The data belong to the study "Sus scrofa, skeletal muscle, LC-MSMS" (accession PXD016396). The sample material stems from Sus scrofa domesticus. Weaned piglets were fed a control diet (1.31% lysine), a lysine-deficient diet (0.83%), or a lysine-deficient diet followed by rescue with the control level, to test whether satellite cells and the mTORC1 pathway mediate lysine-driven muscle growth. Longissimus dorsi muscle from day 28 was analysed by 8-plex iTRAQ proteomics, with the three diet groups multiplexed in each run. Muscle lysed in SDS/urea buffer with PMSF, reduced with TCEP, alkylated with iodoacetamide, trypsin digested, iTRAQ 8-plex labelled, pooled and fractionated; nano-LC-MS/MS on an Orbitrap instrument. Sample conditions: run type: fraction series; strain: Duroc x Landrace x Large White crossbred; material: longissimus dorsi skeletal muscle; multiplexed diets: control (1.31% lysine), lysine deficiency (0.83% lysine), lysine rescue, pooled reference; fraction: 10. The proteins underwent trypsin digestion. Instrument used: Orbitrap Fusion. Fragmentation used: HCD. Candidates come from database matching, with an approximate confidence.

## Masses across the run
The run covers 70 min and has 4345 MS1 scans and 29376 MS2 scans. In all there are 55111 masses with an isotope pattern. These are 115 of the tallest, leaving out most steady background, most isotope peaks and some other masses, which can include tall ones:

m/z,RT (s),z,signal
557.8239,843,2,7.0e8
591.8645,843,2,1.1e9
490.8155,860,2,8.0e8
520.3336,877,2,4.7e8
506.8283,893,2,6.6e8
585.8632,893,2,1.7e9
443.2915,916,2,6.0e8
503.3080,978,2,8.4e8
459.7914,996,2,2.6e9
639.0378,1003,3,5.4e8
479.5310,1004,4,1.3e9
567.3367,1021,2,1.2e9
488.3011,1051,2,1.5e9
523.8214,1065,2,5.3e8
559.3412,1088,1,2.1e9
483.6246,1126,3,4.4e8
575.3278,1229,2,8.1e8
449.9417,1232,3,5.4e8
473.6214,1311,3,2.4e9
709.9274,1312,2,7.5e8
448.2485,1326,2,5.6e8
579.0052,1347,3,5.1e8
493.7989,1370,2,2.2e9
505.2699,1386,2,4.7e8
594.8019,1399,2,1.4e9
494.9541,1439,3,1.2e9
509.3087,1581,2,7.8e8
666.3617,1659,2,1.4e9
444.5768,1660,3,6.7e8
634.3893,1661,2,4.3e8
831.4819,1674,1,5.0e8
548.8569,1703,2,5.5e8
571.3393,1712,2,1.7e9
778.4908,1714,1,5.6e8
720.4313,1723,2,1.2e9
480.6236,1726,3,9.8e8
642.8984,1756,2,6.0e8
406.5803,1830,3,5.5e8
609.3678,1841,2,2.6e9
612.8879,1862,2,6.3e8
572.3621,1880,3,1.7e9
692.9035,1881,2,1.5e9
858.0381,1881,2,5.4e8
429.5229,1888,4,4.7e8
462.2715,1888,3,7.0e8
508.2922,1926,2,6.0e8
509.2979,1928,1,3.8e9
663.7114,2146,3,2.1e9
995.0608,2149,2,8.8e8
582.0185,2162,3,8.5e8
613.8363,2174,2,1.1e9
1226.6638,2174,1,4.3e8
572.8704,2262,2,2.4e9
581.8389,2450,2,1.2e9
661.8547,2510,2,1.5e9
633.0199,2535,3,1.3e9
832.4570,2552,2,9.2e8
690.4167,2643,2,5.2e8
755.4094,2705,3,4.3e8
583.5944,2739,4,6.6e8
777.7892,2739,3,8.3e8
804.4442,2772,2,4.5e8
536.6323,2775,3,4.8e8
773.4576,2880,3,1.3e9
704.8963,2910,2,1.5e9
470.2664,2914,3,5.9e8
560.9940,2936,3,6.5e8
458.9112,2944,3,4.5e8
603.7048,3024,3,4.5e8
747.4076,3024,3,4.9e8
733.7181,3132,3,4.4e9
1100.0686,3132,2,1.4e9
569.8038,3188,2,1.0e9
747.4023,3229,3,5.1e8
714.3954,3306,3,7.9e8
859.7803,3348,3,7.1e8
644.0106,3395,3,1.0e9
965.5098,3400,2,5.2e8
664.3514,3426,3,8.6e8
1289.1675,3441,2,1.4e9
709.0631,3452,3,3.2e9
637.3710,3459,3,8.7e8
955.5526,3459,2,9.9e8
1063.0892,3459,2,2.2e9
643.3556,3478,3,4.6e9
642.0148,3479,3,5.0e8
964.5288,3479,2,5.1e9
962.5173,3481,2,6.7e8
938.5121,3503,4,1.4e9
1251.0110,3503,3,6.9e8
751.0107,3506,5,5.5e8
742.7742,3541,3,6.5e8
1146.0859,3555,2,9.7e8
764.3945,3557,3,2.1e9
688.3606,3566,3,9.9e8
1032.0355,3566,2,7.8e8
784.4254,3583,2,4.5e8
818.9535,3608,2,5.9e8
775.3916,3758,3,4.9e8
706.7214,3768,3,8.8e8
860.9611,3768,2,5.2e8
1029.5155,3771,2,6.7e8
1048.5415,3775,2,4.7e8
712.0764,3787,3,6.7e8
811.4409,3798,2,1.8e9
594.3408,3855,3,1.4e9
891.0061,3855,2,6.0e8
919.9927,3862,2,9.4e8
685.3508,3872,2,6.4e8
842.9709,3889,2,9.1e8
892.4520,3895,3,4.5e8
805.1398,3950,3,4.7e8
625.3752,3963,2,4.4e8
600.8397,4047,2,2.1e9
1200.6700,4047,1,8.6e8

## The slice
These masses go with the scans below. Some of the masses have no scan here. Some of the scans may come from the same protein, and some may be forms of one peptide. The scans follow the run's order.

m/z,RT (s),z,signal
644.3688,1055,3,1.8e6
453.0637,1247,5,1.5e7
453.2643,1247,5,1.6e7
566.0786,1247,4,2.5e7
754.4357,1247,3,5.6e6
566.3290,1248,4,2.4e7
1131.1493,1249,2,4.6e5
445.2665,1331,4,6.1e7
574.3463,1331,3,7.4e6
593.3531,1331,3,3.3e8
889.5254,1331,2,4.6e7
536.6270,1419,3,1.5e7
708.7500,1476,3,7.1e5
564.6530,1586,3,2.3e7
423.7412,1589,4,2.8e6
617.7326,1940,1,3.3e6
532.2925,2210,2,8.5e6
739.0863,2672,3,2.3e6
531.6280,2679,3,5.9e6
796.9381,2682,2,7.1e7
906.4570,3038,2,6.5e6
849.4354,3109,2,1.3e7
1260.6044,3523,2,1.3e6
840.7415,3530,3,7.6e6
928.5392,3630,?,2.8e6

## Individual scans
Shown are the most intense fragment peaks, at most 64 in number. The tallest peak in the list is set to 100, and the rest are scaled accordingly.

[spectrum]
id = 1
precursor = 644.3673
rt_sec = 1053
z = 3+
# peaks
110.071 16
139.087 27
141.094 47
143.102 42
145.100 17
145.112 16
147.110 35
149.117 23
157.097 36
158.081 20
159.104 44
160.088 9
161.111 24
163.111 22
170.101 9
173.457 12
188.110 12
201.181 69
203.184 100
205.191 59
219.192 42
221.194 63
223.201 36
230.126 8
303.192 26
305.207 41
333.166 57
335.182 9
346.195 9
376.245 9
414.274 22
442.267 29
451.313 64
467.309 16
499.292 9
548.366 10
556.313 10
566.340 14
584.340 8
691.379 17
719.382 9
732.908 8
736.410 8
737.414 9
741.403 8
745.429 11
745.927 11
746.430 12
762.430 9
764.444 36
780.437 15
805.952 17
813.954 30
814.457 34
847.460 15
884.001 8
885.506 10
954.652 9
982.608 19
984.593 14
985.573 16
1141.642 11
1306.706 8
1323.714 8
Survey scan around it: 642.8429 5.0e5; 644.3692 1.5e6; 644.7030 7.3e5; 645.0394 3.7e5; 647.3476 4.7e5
Peak identities: 451.313 y1 +K(itraq8); 566.340 y2 +D; 780.437 y4 +P(ox)T; 745.429 y8++; 442.267 b1 +(itraq8)-H; 499.292 b2 +G; 556.313 b3 +G; 719.382 b4 +Y; 762.430 y4-H2O; 736.410 y8-H2O++; 414.274 a1; 691.379 a4; 110.071 imm H; 745.927 y8++ 13C; 746.430 y8++ 13C2
Assignment: (itraq8)-HGGYK(itraq8)P(ox)TDK(itraq8)
Match confidence: very low

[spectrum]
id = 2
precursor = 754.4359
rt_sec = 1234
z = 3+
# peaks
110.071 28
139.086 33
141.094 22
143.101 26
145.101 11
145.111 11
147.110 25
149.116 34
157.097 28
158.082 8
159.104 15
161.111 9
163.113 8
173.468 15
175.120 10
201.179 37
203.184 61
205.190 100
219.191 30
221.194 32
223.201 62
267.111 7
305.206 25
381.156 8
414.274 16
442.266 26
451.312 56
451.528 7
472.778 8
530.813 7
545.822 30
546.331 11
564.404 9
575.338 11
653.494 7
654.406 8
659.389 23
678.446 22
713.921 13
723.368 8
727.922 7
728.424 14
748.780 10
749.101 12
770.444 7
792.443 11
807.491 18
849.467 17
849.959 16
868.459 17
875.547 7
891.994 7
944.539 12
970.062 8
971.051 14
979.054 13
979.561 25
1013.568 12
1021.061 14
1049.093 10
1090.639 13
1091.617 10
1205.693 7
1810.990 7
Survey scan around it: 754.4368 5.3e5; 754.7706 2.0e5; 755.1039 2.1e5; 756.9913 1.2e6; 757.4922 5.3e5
Peak identities: 451.312 y1 +K(itraq8); 564.404 y2 +L; 678.446 y3 +N; 807.491 y4 +E; 944.539 y5 +H; 472.778 y5++; 442.266 b1 +(itraq8)-H; 1090.639 b4 +K(itraq8)TD; 545.822 b4++; 659.389 b6++ +LN; 727.922 b7++ +H; 792.443 b8++ +E; 849.467 b9++ +N; 1810.990 b10 +L; 414.274 a1; 748.780 prec-NH3+++; 110.071 imm H
Assignment: (itraq8)-HK(itraq8)TDLNHENLK(itraq8)
Match confidence: very high

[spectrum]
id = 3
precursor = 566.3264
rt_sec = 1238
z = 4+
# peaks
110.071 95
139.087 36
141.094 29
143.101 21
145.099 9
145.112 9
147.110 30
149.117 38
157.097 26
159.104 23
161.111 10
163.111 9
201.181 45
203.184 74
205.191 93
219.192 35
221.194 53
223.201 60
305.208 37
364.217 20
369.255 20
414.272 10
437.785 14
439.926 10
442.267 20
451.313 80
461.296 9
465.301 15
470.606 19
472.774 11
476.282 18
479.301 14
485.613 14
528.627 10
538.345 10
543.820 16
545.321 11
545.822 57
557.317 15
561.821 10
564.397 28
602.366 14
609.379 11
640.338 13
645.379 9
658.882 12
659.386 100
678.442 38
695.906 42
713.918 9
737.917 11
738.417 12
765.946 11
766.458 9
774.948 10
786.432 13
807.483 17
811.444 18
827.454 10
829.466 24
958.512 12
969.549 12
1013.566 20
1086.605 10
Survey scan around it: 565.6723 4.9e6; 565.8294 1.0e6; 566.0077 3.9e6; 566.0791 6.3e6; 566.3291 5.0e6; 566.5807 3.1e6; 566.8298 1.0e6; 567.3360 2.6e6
Peak identities: 451.313 y1 +K(itraq8); 564.397 y2 +L; 678.442 y3 +N; 807.483 y4 +E; 472.774 y5++ +H; 442.267 b1 +(itraq8)-H; 437.785 b2++ +K(itraq8); 545.822 b4++ +TD; 364.217 b4+++; 602.366 b5++ +L; 659.386 b6++ +N; 439.926 b6+++; 485.613 b7+++ +H; 528.627 b8+++ +E; 479.301 b3-H2O++; 414.272 a1; 561.821 prec-NH3++++; 110.071 imm H; 305.208 intact tag
Assignment: (itraq8)-HK(itraq8)TDLNHENLK(itraq8) as its M+1 isotope
Match confidence: low
Alternatives: (itraq8)-HK(itraq8)TDLN(deam)HENLK(itraq8) (very low)

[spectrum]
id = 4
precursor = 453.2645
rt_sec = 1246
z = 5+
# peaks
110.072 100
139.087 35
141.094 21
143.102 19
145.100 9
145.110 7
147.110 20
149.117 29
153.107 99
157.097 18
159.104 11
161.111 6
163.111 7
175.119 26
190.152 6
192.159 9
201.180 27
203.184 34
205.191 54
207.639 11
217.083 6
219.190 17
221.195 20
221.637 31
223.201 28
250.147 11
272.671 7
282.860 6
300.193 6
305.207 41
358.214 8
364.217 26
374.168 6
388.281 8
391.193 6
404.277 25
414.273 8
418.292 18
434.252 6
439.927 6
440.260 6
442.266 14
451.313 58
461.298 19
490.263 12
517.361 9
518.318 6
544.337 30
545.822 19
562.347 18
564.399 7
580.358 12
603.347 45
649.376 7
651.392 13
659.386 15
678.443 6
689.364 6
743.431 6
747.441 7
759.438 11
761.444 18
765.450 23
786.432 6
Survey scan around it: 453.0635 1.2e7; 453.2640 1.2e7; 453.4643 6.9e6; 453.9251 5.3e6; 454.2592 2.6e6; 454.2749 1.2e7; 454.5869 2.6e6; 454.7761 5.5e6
Peak identities: 451.313 y1 +K(itraq8); 564.399 y2 +L; 678.443 y3 +N; 442.266 b1 +(itraq8)-H; 221.637 b1++; 545.822 b4++ +K(itraq8)TD; 364.217 b4+++; 659.386 b6++ +LN; 439.927 b6+++; 414.273 a1; 649.376 int(K(itraq8)TD); 110.072 imm H; 305.207 intact tag; 440.260 b6+++ 13C
Assignment: (itraq8)-HK(itraq8)TDLNHENLK(itraq8) as its M+1 isotope
Match confidence: moderate
Alternatives: (itraq8)-HK(itraq8)TDLN(deam)HENLK(itraq8) (very low); (itraq8)-HK(itraq8)TDLNHEN(deam)LK(itraq8) (very low)

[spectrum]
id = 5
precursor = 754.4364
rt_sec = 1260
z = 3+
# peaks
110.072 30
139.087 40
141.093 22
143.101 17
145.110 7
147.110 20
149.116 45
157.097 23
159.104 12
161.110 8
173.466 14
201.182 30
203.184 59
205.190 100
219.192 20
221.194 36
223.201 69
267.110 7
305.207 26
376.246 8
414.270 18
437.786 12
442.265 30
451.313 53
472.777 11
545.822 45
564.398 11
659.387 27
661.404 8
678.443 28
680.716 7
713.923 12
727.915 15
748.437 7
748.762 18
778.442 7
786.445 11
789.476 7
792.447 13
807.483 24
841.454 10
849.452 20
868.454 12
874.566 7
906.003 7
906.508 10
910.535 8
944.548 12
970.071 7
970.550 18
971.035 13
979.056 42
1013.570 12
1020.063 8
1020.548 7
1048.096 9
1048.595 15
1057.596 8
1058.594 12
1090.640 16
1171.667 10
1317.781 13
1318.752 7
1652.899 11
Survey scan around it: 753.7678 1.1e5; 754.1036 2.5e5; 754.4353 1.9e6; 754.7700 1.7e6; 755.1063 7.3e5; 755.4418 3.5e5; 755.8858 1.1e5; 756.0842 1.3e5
The same precursor as scan 2 and at about the same time. Recurring here: scan 2's b8++, b9++, y1, y2, y3, y4, y5 and y5++.
Peak identities: 451.313 y1 +K(itraq8); 564.398 y2 +L; 678.443 y3 +N; 807.483 y4 +E; 944.548 y5 +H; 472.777 y5++; 1058.594 y6 +N; 1171.667 y7 +L; 910.535 y10++ +K(itraq8)TD; 442.265 b1 +(itraq8)-H; 874.566 b2 +K(itraq8); 437.786 b2++; 1090.640 b4 +TD; 545.822 b4++; 1317.781 b6 +LN; 659.387 b6++; 727.915 b7++ +H; 792.447 b8++ +E; 849.452 b9++ +N; 906.003 b10++ +L; 661.404 y3-NH3; 789.476 y4-H2O; 414.270 a1; 748.437 prec-H2O+++; 748.762 prec-NH3+++; 110.072 imm H; 906.508 b10++ 13C
Assignment: (itraq8)-HK(itraq8)TDLNHENLK(itraq8)
Match confidence: very high

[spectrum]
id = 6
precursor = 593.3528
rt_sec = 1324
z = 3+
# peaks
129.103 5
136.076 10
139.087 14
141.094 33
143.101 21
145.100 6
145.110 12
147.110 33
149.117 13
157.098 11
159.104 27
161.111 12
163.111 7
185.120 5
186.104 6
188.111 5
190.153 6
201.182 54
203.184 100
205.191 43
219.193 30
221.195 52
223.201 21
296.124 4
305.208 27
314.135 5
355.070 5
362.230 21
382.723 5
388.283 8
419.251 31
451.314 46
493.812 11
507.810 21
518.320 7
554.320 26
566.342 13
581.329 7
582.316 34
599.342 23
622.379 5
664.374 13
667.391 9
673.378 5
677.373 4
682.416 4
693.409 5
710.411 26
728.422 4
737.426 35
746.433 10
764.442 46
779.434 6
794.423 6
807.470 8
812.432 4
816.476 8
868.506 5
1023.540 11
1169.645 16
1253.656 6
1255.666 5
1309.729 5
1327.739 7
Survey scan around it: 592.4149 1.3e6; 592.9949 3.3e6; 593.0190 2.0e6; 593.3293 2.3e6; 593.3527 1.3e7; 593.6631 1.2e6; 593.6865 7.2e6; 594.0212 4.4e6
Peak identities: 451.314 y1 +K(itraq8); 566.342 y2 +D; 667.391 y3 +T; 764.442 y4 +P; 382.723 y4++; 362.230 b1 +(itraq8)-G; 419.251 b2 +G; 582.316 b3 +Y; 507.810 b4++ +K(itraq8); 1327.739 b7 +PTD; 664.374 b7++; 746.433 y4-H2O; 1309.729 b7-H2O; 554.320 a3; 296.124 int(PTD-H2O); 314.135 int(PTD); 136.076 imm Y
Assignment: (itraq8)-GGYK(itraq8)PTDK(itraq8)
Match confidence: very high

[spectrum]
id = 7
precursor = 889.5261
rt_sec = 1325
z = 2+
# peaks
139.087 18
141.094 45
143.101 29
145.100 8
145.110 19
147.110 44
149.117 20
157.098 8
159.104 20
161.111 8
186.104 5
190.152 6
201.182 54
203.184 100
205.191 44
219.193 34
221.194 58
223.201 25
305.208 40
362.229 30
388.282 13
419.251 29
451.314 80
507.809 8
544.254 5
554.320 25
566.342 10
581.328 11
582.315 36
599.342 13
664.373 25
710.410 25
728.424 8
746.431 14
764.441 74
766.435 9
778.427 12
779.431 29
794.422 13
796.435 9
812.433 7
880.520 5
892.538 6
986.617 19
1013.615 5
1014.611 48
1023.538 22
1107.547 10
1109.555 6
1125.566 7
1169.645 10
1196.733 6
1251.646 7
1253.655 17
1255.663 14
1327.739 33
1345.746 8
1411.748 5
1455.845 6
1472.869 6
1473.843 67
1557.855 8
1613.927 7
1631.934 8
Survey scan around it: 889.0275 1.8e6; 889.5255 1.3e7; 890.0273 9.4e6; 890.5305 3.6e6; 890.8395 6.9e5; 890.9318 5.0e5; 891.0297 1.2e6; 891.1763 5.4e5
Same neutral mass as scan 6, at another charge and at about the same time. The peaks in common include that scan's b2, b3, b4++, b7, b7++, y1, y2 and y4.
Peak identities: 451.314 y1 +K(itraq8); 566.342 y2 +D; 764.441 y4 +PT; 1196.733 y5 +K(itraq8); 362.229 b1 +(itraq8)-G; 419.251 b2 +G; 582.315 b3 +Y; 1014.611 b4 +K(itraq8); 507.809 b4++; 1327.739 b7 +PTD; 664.373 b7++; 746.431 y4-H2O; 554.320 a3; 986.617 a4; 880.520 prec-H2O++; 305.208 intact tag
Assignment: (itraq8)-GGYK(itraq8)PTDK(itraq8)
Match confidence: very high

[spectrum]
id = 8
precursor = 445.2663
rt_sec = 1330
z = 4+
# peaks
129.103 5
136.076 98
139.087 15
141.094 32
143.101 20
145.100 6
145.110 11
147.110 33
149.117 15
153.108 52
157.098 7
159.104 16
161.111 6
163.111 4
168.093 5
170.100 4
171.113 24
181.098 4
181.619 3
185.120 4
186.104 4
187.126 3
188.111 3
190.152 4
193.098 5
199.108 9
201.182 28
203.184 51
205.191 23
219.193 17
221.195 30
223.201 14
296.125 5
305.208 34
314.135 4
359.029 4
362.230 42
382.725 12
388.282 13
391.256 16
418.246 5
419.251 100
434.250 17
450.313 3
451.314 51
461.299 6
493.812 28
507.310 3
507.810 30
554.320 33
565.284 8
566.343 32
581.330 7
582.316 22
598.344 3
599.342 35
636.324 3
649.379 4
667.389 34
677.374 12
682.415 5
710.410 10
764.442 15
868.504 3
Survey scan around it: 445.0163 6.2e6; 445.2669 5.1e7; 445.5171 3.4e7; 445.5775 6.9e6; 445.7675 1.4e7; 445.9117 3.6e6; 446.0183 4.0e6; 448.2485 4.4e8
The same neutral mass as scan 6, at another charge and at about the same time. Shared peaks include that scan's b2, b3, b4++, y1, y2, y3, y4 and y4++.
Peak identities: 451.314 y1 +K(itraq8); 566.343 y2 +D; 667.389 y3 +T; 764.442 y4 +P; 382.725 y4++; 362.230 b1 +(itraq8)-G; 419.251 b2 +G; 582.316 b3 +Y; 507.810 b4++ +K(itraq8); 649.379 y3-H2O; 598.344 b6-NH3++; 391.256 a2; 554.320 a3; 171.113 int(PT-CO); 181.098 int(PT-H2O); 199.108 int(PT); 296.125 int(PTD-H2O); 314.135 int(PTD); 136.076 imm Y
Assignment: (itraq8)-GGYK(itraq8)PTDK(itraq8)
Match confidence: very high

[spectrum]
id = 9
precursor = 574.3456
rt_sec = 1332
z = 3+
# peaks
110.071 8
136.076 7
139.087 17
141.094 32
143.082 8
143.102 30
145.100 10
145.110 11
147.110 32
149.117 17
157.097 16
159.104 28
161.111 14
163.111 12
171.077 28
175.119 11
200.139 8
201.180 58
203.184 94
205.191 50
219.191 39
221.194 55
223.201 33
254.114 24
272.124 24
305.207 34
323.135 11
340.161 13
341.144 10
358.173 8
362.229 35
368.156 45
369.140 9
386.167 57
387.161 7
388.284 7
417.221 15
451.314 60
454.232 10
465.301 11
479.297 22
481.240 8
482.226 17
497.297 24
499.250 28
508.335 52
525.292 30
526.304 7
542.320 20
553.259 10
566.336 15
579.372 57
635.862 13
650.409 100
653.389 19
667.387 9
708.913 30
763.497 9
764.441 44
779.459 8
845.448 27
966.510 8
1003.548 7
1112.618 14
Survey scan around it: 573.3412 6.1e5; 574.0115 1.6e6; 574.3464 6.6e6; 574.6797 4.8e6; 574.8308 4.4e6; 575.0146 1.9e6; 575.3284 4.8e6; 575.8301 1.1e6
Relative to scan 8, this peptide measures about 57.02 Da lighter. The two peak together, so the shorter may have broken off the longer in the ion source. Recurring here: that scan's b1, y1, y2, y3 and y4. Moved by the same mass, divided by the ion's charge: that scan's b3 to 525.292 (b2 here), b4++ to 479.297 (b3++ here).
Peak identities: 451.314 y1 +K(itraq8); 566.336 y2 +D; 667.387 y3 +T; 764.441 y4 +P; 362.229 b1 +(itraq8)-G; 525.292 b2 +Y; 479.297 b3++ +K(itraq8); 635.862 b6++ +PTD; 497.297 a2; 136.076 imm Y; 305.207 intact tag
Assignment: (itraq8)-GYK(itraq8)PTDK(itraq8)
Match confidence: very high

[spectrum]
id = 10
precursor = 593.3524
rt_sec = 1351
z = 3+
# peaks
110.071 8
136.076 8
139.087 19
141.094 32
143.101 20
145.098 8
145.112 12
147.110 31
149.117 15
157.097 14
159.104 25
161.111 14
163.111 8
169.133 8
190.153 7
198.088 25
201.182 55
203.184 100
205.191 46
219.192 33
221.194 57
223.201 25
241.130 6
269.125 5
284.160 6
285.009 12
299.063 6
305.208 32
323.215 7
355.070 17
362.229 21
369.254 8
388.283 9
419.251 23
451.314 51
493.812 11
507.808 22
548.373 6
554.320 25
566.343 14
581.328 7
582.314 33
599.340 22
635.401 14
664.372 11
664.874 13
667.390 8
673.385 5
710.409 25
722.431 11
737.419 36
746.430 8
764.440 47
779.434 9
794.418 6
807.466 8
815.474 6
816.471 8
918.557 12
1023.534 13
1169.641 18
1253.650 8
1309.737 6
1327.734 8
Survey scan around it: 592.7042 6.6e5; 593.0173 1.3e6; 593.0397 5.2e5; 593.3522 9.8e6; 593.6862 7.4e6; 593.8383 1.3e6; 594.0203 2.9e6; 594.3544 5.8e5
Same neutral mass as scan 8, in a different charge state and at about the same time. Recurring here: scan 8's b1, b2, b3, b4++, y1, y2, y3 and y4.
Peak identities: 451.314 y1 +K(itraq8); 566.343 y2 +D; 667.390 y3 +T; 764.440 y4 +P; 362.229 b1 +(itraq8)-G; 419.251 b2 +G; 582.314 b3 +Y; 507.808 b4++ +K(itraq8); 1327.734 b7 +PTD; 664.372 b7++; 746.430 y4-H2O; 1309.737 b7-H2O; 554.320 a3; 136.076 imm Y; 305.208 intact tag; 664.874 b7++ 13C
Assignment: (itraq8)-GGYK(itraq8)PTDK(itraq8)
Match confidence: very high

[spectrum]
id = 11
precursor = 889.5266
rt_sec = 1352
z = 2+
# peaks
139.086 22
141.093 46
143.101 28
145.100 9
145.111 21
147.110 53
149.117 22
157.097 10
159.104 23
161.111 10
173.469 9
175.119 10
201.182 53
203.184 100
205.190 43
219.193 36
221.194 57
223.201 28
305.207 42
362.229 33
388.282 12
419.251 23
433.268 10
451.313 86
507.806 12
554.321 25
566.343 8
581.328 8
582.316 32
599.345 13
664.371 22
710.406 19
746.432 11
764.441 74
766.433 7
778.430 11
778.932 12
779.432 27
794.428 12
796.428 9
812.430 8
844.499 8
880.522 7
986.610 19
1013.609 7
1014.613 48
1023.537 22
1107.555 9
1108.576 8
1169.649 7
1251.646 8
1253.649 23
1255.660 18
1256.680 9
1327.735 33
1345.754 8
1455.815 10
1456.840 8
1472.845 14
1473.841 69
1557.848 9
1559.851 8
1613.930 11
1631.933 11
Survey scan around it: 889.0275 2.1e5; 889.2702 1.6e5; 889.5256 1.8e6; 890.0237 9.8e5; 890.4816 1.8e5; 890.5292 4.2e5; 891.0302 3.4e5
The same precursor as scan 7 and at about the same time. Recurring here: scan 7's b3, b4, b4++, b7, b7++, y1, y2 and y4.
Peak identities: 451.313 y1 +K(itraq8); 566.343 y2 +D; 764.441 y4 +PT; 362.229 b1 +(itraq8)-G; 419.251 b2 +G; 582.316 b3 +Y; 1014.613 b4 +K(itraq8); 507.806 b4++; 1327.735 b7 +PTD; 664.371 b7++; 746.432 y4-H2O; 554.321 a3; 986.610 a4; 880.522 prec-H2O++; 305.207 intact tag
Assignment: (itraq8)-GGYK(itraq8)PTDK(itraq8)
Match confidence: very high

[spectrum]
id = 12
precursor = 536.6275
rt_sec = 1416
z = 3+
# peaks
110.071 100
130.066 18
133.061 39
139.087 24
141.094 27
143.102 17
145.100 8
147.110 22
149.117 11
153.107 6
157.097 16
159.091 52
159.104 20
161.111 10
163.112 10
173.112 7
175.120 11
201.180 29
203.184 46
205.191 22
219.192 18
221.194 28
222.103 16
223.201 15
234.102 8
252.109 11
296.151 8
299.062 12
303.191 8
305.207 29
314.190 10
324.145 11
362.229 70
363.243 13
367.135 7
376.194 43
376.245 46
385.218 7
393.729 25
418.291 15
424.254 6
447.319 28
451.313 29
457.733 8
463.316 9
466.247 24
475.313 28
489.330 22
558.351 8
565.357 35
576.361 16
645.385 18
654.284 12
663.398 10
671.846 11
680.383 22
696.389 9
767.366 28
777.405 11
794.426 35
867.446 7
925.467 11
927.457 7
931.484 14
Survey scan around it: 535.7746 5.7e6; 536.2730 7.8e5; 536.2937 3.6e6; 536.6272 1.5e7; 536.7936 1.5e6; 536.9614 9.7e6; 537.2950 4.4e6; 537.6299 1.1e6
Peak identities: 451.313 y1 +K(itraq8); 565.357 y2 +N; 680.383 y3 +D; 794.426 y4 +N; 931.484 y5 +H; 466.247 y5++; 362.229 b1 +(itraq8)-G; 475.313 b2 +I; 777.405 y4-NH3; 457.733 y5-NH3++; 447.319 a2; 367.135 int(HND); 110.071 imm H; 159.091 imm W
Assignment: (itraq8)-GIW(ox)HNDNK(itraq8)
Match confidence: high

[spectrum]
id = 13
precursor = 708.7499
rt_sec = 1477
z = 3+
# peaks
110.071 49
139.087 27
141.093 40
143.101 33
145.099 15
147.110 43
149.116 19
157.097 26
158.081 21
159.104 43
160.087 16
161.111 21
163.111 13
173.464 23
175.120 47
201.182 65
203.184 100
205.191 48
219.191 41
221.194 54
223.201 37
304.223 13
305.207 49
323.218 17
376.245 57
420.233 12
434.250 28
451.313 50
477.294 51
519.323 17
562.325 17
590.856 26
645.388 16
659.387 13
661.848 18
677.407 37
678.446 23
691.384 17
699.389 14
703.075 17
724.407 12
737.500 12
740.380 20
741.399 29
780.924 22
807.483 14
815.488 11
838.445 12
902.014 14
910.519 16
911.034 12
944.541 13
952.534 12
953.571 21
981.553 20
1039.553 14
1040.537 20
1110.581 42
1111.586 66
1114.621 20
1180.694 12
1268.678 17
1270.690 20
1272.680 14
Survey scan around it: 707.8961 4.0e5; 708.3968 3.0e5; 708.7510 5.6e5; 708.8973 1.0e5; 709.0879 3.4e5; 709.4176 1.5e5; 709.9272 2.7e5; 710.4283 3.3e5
Compared with scan 2, the neutral mass is about 137.06 Da lighter. Shared peaks include that scan's y1, y3, y4 and y5. Shifted by that mass, divided by the ion's charge: scan 2's b4 to 953.571 (b3 here), b4++ to 477.294 (b3++ here), b6++ to 590.856 (b5++ here), b7++ to 659.387 (b6++ here), b9++ to 780.924 (b8++ here).
Peak identities: 451.313 y1 +K(itraq8); 678.446 y3 +NL; 807.483 y4 +E; 944.541 y5 +H; 737.500 b1 +(itraq8)-K(itraq8); 953.571 b3 +TD; 477.294 b3++; 1180.694 b5 +LN; 590.856 b5++; 659.387 b6++ +H; 780.924 b8++ +EN; 1268.678 y8-H2O; 703.075 prec-NH3+++; 110.071 imm H
Assignment: (itraq8)-K(itraq8)TDLNHENLK(itraq8)
Match confidence: very high

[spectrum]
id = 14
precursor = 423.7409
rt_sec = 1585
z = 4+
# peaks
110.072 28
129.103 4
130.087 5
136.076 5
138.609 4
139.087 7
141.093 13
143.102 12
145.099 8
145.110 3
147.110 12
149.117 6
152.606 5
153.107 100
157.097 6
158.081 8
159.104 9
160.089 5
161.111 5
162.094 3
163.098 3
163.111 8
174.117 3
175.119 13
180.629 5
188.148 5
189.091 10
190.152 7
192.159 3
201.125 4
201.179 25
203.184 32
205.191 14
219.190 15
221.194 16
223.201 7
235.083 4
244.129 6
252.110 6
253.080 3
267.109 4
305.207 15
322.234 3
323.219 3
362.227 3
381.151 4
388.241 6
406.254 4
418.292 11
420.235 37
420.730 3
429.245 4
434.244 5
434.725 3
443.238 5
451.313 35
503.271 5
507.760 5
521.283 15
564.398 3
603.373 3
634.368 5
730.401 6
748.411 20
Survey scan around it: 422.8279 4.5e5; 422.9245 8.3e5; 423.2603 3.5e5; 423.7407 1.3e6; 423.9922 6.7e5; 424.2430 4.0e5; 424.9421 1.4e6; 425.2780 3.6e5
Compared with scan 13, the neutral mass is about 432.29 Da lighter. Recurring here: scan 13's y1. Moved by the same mass, divided by the ion's charge: that scan's b3 to 521.283 (b2 here), b5 to 748.411 (b4 here), b6++ to 443.238 (b5++ here).
Peak identities: 451.313 y1 +K(itraq8); 564.398 y2 +L; 406.254 b1 +(itraq8)-T; 521.283 b2 +D; 634.368 b3 +L; 748.411 b4 +N; 443.238 b5++ +H; 507.760 b6++ +E; 503.271 b2-H2O; 730.401 b4-H2O; 434.725 b5-NH3++; 381.151 int(NHE); 110.072 imm H
Assignment: (itraq8)-TDLNHENLK(itraq8)
Match confidence: very high

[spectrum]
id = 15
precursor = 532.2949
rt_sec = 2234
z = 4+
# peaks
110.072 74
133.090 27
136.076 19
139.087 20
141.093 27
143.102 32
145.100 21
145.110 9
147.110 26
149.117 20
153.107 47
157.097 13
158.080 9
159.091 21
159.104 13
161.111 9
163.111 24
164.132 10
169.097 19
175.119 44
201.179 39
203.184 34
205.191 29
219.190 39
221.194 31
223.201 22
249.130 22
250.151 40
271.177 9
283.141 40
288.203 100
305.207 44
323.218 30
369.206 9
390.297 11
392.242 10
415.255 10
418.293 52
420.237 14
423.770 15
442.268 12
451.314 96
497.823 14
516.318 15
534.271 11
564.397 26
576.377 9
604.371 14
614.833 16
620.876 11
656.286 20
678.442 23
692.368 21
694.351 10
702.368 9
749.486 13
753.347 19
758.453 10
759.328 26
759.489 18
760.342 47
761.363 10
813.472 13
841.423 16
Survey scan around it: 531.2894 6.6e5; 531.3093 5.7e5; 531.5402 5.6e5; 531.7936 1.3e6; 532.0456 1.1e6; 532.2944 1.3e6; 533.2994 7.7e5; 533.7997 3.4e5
Peak identities: no ion series assigned
Assignment: unidentified

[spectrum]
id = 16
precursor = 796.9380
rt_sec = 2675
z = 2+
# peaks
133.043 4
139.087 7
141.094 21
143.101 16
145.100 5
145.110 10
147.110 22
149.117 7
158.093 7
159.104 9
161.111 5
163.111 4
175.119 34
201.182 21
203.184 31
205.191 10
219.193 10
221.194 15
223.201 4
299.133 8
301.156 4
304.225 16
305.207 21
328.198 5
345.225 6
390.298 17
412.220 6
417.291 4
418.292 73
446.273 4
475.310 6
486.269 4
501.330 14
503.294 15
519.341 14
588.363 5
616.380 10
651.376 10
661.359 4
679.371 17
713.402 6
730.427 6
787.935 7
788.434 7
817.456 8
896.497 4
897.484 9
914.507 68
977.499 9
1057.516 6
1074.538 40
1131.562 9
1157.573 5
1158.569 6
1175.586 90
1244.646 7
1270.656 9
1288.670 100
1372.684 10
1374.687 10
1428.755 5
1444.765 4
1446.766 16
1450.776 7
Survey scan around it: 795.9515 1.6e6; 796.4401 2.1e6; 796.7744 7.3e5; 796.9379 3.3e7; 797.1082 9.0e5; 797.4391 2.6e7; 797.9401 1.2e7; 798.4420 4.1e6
Peak identities: 175.119 y1 +R; 345.225 y3 +GL; 446.273 y4 +T; 503.294 y5 +G; 616.380 y6 +L; 730.427 y7 +N; 817.456 y8 +S; 914.507 y9 +P; 1074.538 y10 +C(cam); 1175.586 y11 +T; 418.292 b1 +(itraq8)-L; 519.341 b2 +T; 679.371 b3 +C(cam); 977.499 b6 +PSN; 158.093 y1-NH3; 328.198 y3-NH3; 486.269 y5-NH3; 713.402 y7-NH3; 896.497 y9-H2O; 897.484 y9-NH3; 1057.516 y10-NH3; 1157.573 y11-H2O; 1158.569 y11-NH3; 501.330 b2-H2O; 661.359 b3-H2O; 390.298 a1; 651.376 a3; 787.935 prec-H2O++; 788.434 prec-NH3++; 299.133 int(PSN); 412.220 int(PSNL); 133.043 imm C(cam)
Assignment: (itraq8)-LTC(cam)PSNLGTGLR
Match confidence: very high

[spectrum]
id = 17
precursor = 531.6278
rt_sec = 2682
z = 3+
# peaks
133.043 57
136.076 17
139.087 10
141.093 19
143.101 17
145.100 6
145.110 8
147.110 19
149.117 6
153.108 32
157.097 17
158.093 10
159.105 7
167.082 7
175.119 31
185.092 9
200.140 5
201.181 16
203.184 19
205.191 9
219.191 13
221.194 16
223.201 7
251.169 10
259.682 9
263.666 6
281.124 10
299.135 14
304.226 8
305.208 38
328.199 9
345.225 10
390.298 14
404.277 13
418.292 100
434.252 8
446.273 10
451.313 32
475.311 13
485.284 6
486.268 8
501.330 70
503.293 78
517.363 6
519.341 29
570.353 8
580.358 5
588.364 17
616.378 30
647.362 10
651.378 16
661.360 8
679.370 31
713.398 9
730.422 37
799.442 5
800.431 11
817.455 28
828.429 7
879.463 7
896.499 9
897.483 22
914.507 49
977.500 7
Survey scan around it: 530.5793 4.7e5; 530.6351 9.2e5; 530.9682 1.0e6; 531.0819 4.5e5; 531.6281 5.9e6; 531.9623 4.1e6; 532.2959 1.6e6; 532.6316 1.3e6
The same neutral mass as scan 16, in a different charge state and at about the same time. The peaks in common include that scan's y1, y3, y4, y5, y6, y7, y8 and y9.
Peak identities: 175.119 y1 +R; 345.225 y3 +GL; 446.273 y4 +T; 503.293 y5 +G; 616.378 y6 +L; 730.422 y7 +N; 817.455 y8 +S; 914.507 y9 +P; 418.292 b1 +(itraq8)-L; 519.341 b2 +T; 679.370 b3 +C(cam); 977.500 b6 +PSN; 158.093 y1-NH3; 328.199 y3-NH3; 485.284 y5-H2O; 486.268 y5-NH3; 713.398 y7-NH3; 799.442 y8-H2O; 800.431 y8-NH3; 896.499 y9-H2O; 897.483 y9-NH3; 501.330 b2-H2O; 661.360 b3-H2O; 390.298 a1; 651.378 a3; 157.097 int(PS-CO); 167.082 int(PS-H2O); 185.092 int(PS); 281.124 int(PSN-H2O); 299.135 int(PSN); 133.043 imm C(cam)
Assignment: (itraq8)-LTC(cam)PSNLGTGLR
Match confidence: very high

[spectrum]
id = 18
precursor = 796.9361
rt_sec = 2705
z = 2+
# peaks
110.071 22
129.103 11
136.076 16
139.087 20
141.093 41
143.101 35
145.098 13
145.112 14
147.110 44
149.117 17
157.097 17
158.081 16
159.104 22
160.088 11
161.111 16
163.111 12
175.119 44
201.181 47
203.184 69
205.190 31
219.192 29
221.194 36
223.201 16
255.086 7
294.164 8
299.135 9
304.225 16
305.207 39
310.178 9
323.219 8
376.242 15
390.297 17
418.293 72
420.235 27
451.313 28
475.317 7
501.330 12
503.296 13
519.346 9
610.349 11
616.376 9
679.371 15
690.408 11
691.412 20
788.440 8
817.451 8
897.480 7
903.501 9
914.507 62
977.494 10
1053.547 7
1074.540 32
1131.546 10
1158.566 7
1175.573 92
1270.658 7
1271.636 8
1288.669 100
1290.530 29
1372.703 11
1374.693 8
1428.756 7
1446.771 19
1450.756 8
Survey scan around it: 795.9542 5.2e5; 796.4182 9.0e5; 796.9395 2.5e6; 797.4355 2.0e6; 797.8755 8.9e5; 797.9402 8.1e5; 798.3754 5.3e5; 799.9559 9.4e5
The same precursor as scan 16 and at about the same time. The peaks in common include that scan's b6, y1, y5, y6, y8, y9, y10 and y11.
Peak identities: 175.119 y1 +R; 503.296 y5; 616.376 y6 +L; 817.451 y8 +SN; 914.507 y9 +P; 1074.540 y10 +C(cam); 1175.573 y11 +T; 418.293 b1 +(itraq8)-L; 519.346 b2 +T; 679.371 b3 +C(cam); 977.494 b6 +PSN; 897.480 y9-NH3; 1158.566 y11-NH3; 501.330 b2-H2O; 1288.669 b10-NH3; 390.297 a1; 788.440 prec-NH3++; 299.135 int(PSN)
Assignment: (itraq8)-LTC(cam)PSNLGTGLR
Match confidence: very high

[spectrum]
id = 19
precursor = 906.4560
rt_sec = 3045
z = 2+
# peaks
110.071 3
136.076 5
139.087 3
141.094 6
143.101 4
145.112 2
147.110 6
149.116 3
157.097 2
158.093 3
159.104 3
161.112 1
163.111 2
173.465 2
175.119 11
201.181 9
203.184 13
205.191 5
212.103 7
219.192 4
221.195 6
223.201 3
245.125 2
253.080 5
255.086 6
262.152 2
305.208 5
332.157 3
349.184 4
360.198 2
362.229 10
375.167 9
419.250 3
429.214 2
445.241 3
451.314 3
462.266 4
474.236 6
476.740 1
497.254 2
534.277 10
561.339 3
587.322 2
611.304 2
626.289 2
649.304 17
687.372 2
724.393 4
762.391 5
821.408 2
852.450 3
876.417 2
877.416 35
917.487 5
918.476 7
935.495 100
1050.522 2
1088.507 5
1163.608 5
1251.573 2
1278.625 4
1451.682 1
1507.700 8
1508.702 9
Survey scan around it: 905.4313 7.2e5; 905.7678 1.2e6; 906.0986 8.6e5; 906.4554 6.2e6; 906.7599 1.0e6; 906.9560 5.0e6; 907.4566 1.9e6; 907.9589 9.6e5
Peak identities: 175.119 y1 +R; 262.152 y2 +S; 349.184 y3 +S; 462.266 y4 +L; 561.339 y5 +V; 724.393 y6 +Y; 935.495 y8 +PN; 1050.522 y9 +D; 1163.608 y10 +L; 1278.625 y11 +D; 362.229 b1 +(itraq8)-G; 419.250 b2 +G; 534.277 b3 +D; 649.304 b4 +D; 762.391 b5 +L; 877.416 b6 +D; 1088.507 b8 +PN; 1251.573 b9 +Y; 158.093 y1-NH3; 245.125 y2-NH3; 332.157 y3-NH3; 445.241 y4-NH3; 821.408 y7-NH3; 917.487 y8-H2O; 918.476 y8-NH3; 212.103 int(PN); 375.167 int(PNY); 474.236 int(PNYV); 136.076 imm Y
Assignment: (itraq8)-GGDDLDPNYVLSSR
Match confidence: very high

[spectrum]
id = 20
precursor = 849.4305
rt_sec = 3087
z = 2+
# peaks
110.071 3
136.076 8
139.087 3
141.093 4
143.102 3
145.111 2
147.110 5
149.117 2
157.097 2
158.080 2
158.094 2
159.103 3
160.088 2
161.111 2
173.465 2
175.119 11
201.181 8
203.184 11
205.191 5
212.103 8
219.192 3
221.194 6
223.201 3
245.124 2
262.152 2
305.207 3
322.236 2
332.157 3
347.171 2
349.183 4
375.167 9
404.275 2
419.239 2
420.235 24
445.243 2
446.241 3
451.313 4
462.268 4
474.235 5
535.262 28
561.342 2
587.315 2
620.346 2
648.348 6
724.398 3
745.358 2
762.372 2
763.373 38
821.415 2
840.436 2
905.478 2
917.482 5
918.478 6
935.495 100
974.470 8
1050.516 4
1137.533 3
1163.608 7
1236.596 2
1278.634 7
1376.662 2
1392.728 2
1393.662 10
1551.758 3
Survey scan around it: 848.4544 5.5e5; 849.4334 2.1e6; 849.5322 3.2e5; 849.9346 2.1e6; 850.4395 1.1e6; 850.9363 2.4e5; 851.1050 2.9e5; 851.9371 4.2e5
Compared with scan 19, the neutral mass is about 114.05 Da lighter. The peaks in common include that scan's y3, y4, y5, y6, y8, y9, y10 and y11. Moved by the same mass: that scan's b3 to 420.235 (b1 here), b4 to 535.262 (b2 here), b5 to 648.348 (b3 here), b6 to 763.373 (b4 here), b8 to 974.470 (b6 here).
Peak identities: 175.119 y1 +R; 262.152 y2 +S; 349.183 y3 +S; 462.268 y4 +L; 561.342 y5 +V; 724.398 y6 +Y; 935.495 y8 +PN; 1050.516 y9 +D; 1163.608 y10 +L; 1278.634 y11 +D; 420.235 b1 +(itraq8)-D; 535.262 b2 +D; 648.348 b3 +L; 763.373 b4 +D; 974.470 b6 +PN; 1137.533 b7 +Y; 1236.596 b8 +V; 158.094 y1-NH3; 245.124 y2-NH3; 332.157 y3-NH3; 445.243 y4-NH3; 821.415 y7-NH3; 917.482 y8-H2O; 918.478 y8-NH3; 745.358 b4-H2O; 620.346 a3; 840.436 prec-H2O++; 212.103 int(PN); 375.167 int(PNY); 474.235 int(PNYV); 587.315 int(PNYVL); 136.076 imm Y
Assignment: (itraq8)-DDLDPNYVLSSR
Match confidence: very high

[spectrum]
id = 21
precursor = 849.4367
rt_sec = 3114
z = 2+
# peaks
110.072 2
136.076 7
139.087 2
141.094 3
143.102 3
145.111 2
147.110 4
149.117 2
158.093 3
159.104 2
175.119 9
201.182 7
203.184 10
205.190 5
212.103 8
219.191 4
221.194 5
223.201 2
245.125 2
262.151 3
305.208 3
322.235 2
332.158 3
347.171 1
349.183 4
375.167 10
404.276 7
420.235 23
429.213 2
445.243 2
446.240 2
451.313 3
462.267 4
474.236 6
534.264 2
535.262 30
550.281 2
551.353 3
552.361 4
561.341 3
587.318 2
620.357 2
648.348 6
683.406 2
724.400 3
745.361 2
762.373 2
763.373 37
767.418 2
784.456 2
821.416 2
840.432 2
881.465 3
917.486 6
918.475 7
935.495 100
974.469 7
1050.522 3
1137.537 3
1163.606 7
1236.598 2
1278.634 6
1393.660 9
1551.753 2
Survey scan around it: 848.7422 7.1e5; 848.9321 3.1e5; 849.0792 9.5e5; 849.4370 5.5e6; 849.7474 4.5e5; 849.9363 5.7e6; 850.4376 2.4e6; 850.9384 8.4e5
Same precursor as scan 20 and at about the same time. The peaks in common include that scan's y3, y4, y5, y6, y8, y9, y10 and y11.
Peak identities: 175.119 y1 +R; 262.151 y2 +S; 349.183 y3 +S; 462.267 y4 +L; 561.341 y5 +V; 724.400 y6 +Y; 935.495 y8 +PN; 1050.522 y9 +D; 1163.606 y10 +L; 1278.634 y11 +D; 420.235 b1 +(itraq8)-D; 535.262 b2 +D; 648.348 b3 +L; 763.373 b4 +D; 974.469 b6 +PN; 1137.537 b7 +Y; 1236.598 b8 +V; 158.093 y1-NH3; 245.125 y2-NH3; 332.158 y3-NH3; 445.243 y4-NH3; 821.416 y7-NH3; 917.486 y8-H2O; 918.475 y8-NH3; 745.361 b4-H2O; 620.357 a3; 840.432 prec-H2O++; 212.103 int(PN); 375.167 int(PNY); 474.236 int(PNYV); 587.318 int(PNYVL); 136.076 imm Y
Assignment: (itraq8)-DDLDPNYVLSSR
Match confidence: very high

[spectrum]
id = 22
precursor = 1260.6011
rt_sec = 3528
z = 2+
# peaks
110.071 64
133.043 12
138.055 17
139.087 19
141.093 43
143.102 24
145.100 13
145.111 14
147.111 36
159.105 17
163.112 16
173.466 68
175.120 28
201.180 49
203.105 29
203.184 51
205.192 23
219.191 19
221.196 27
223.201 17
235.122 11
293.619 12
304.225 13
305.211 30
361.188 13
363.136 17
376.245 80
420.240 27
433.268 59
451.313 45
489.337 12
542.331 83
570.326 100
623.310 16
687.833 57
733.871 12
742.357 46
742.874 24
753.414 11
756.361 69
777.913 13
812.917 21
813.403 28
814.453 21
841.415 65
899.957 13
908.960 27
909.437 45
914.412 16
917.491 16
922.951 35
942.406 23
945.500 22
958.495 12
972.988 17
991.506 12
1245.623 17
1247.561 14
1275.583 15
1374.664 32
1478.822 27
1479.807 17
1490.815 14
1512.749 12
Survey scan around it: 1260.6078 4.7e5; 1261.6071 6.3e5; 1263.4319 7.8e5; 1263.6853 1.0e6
Peak identities: 203.105 y2 +PS; 363.136 y3 +C(cam); 1275.583 y11; 376.245 b1 +(itraq8)-A; 433.268 b2 +G; 570.326 b3 +H; 814.453 b5 +PF; 945.500 b6 +M; 1245.623 b8 +WN; 1374.664 b9 +E; 687.833 b9++; 756.361 b10++ +H; 812.917 b11++ +L; 841.415 b12++ +G; 922.951 b13++ +Y; 991.506 y9-H2O; 542.331 a3; 235.122 int(HP); 110.071 imm H; 133.043 imm C(cam); 305.211 intact tag
Assignment: (itraq8)-AGHPFMWNEHLGYVLTC(cam)PS
Match confidence: very high

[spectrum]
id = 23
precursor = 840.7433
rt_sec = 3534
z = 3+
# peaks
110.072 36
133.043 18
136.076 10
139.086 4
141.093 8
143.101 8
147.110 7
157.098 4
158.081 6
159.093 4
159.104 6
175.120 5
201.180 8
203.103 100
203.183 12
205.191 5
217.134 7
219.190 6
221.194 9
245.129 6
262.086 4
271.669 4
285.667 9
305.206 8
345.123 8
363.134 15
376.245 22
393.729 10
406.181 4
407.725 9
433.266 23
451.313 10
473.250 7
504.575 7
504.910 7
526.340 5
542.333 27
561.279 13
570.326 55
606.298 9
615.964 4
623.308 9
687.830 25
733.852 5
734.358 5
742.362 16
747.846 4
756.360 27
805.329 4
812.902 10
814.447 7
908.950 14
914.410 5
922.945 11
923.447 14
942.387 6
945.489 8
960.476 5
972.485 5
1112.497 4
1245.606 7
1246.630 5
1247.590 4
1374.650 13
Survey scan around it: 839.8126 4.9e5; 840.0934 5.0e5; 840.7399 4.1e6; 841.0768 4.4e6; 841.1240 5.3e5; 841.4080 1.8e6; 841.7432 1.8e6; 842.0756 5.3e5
Same neutral mass as scan 22, at another charge and at about the same time. Shared peaks include scan 22's b8, b9, b9++, b10++, b11++, b13++, y2 and y3.
Peak identities: 203.103 y2 +PS; 363.134 y3 +C(cam); 376.245 b1 +(itraq8)-A; 433.266 b2 +G; 570.326 b3 +H; 285.667 b3++; 814.447 b5 +PF; 407.725 b5++; 945.489 b6 +M; 473.250 b6++; 1245.606 b8 +WN; 623.308 b8++; 1374.650 b9 +E; 687.830 b9++; 756.360 b10++ +H; 812.902 b11++ +L; 922.945 b13++ +GY; 972.485 b14++ +V; 345.123 y3-H2O; 747.846 b10-NH3++; 542.333 a3; 217.134 int(PF-CO); 245.129 int(PF); 262.086 int(TC(cam)); 805.329 int(PFMWNE); 110.072 imm H; 133.043 imm C(cam); 136.076 imm Y; 159.093 imm W; 923.447 b13++ 13C
Assignment: (itraq8)-AGHPFMWNEHLGYVLTC(cam)PS
Match confidence: very high

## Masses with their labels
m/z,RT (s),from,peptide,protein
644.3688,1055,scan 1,(itraq8)-HGGYK(itraq8)P(ox)TDK(itraq8) (only a guess),"CKM, if the peptide is right"
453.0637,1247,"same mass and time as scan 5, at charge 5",(itraq8)-HK(itraq8)TDLNHENLK(itraq8),CKM
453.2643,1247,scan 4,(itraq8)-HK(itraq8)TDLNHENLK(itraq8) as its M+1 isotope (uncertain),CKM
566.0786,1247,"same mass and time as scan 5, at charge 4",(itraq8)-HK(itraq8)TDLNHENLK(itraq8),CKM
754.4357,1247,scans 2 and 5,(itraq8)-HK(itraq8)TDLNHENLK(itraq8),CKM
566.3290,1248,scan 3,(itraq8)-HK(itraq8)TDLNHENLK(itraq8) as its M+1 isotope (uncertain),CKM
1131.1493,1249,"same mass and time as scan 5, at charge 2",(itraq8)-HK(itraq8)TDLNHENLK(itraq8),CKM
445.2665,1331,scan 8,(itraq8)-GGYK(itraq8)PTDK(itraq8),CKM
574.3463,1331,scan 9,(itraq8)-GYK(itraq8)PTDK(itraq8),CKM
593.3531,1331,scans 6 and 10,(itraq8)-GGYK(itraq8)PTDK(itraq8),CKM
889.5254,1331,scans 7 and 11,(itraq8)-GGYK(itraq8)PTDK(itraq8),CKM
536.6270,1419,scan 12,(itraq8)-GIW(ox)HNDNK(itraq8),CKM (or a close relative)
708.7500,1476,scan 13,(itraq8)-K(itraq8)TDLNHENLK(itraq8),CKM
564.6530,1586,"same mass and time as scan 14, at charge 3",(itraq8)-TDLNHENLK(itraq8),CKM
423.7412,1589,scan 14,(itraq8)-TDLNHENLK(itraq8),CKM
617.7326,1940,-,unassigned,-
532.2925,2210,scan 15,unassigned,-
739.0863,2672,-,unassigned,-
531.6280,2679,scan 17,(itraq8)-LTC(cam)PSNLGTGLR,CKM (or a close relative)
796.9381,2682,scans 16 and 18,(itraq8)-LTC(cam)PSNLGTGLR,CKM (or a close relative)
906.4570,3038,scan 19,(itraq8)-GGDDLDPNYVLSSR,CKM (or a close relative)
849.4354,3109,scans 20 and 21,(itraq8)-DDLDPNYVLSSR,CKM (or a close relative)
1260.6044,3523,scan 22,(itraq8)-AGHPFMWNEHLGYVLTC(cam)PS,CKM
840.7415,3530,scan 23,(itraq8)-AGHPFMWNEHLGYVLTC(cam)PS,CKM
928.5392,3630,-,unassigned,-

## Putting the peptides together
- Scans 2, 3, 4, 5, 6, 7, 8, 9, 10, 11, 12, 13, 14, 16, 17, 18, 19, 20, 21, 22 and 23: 10 peptides of Creatine kinase M-type (CKM, Q5XLD3). These scans cover residues 98-130, 216-223 and 267-292 of its 381 residues. 4 of the peptides could also come from a close relative. Scan 1 may belong here too.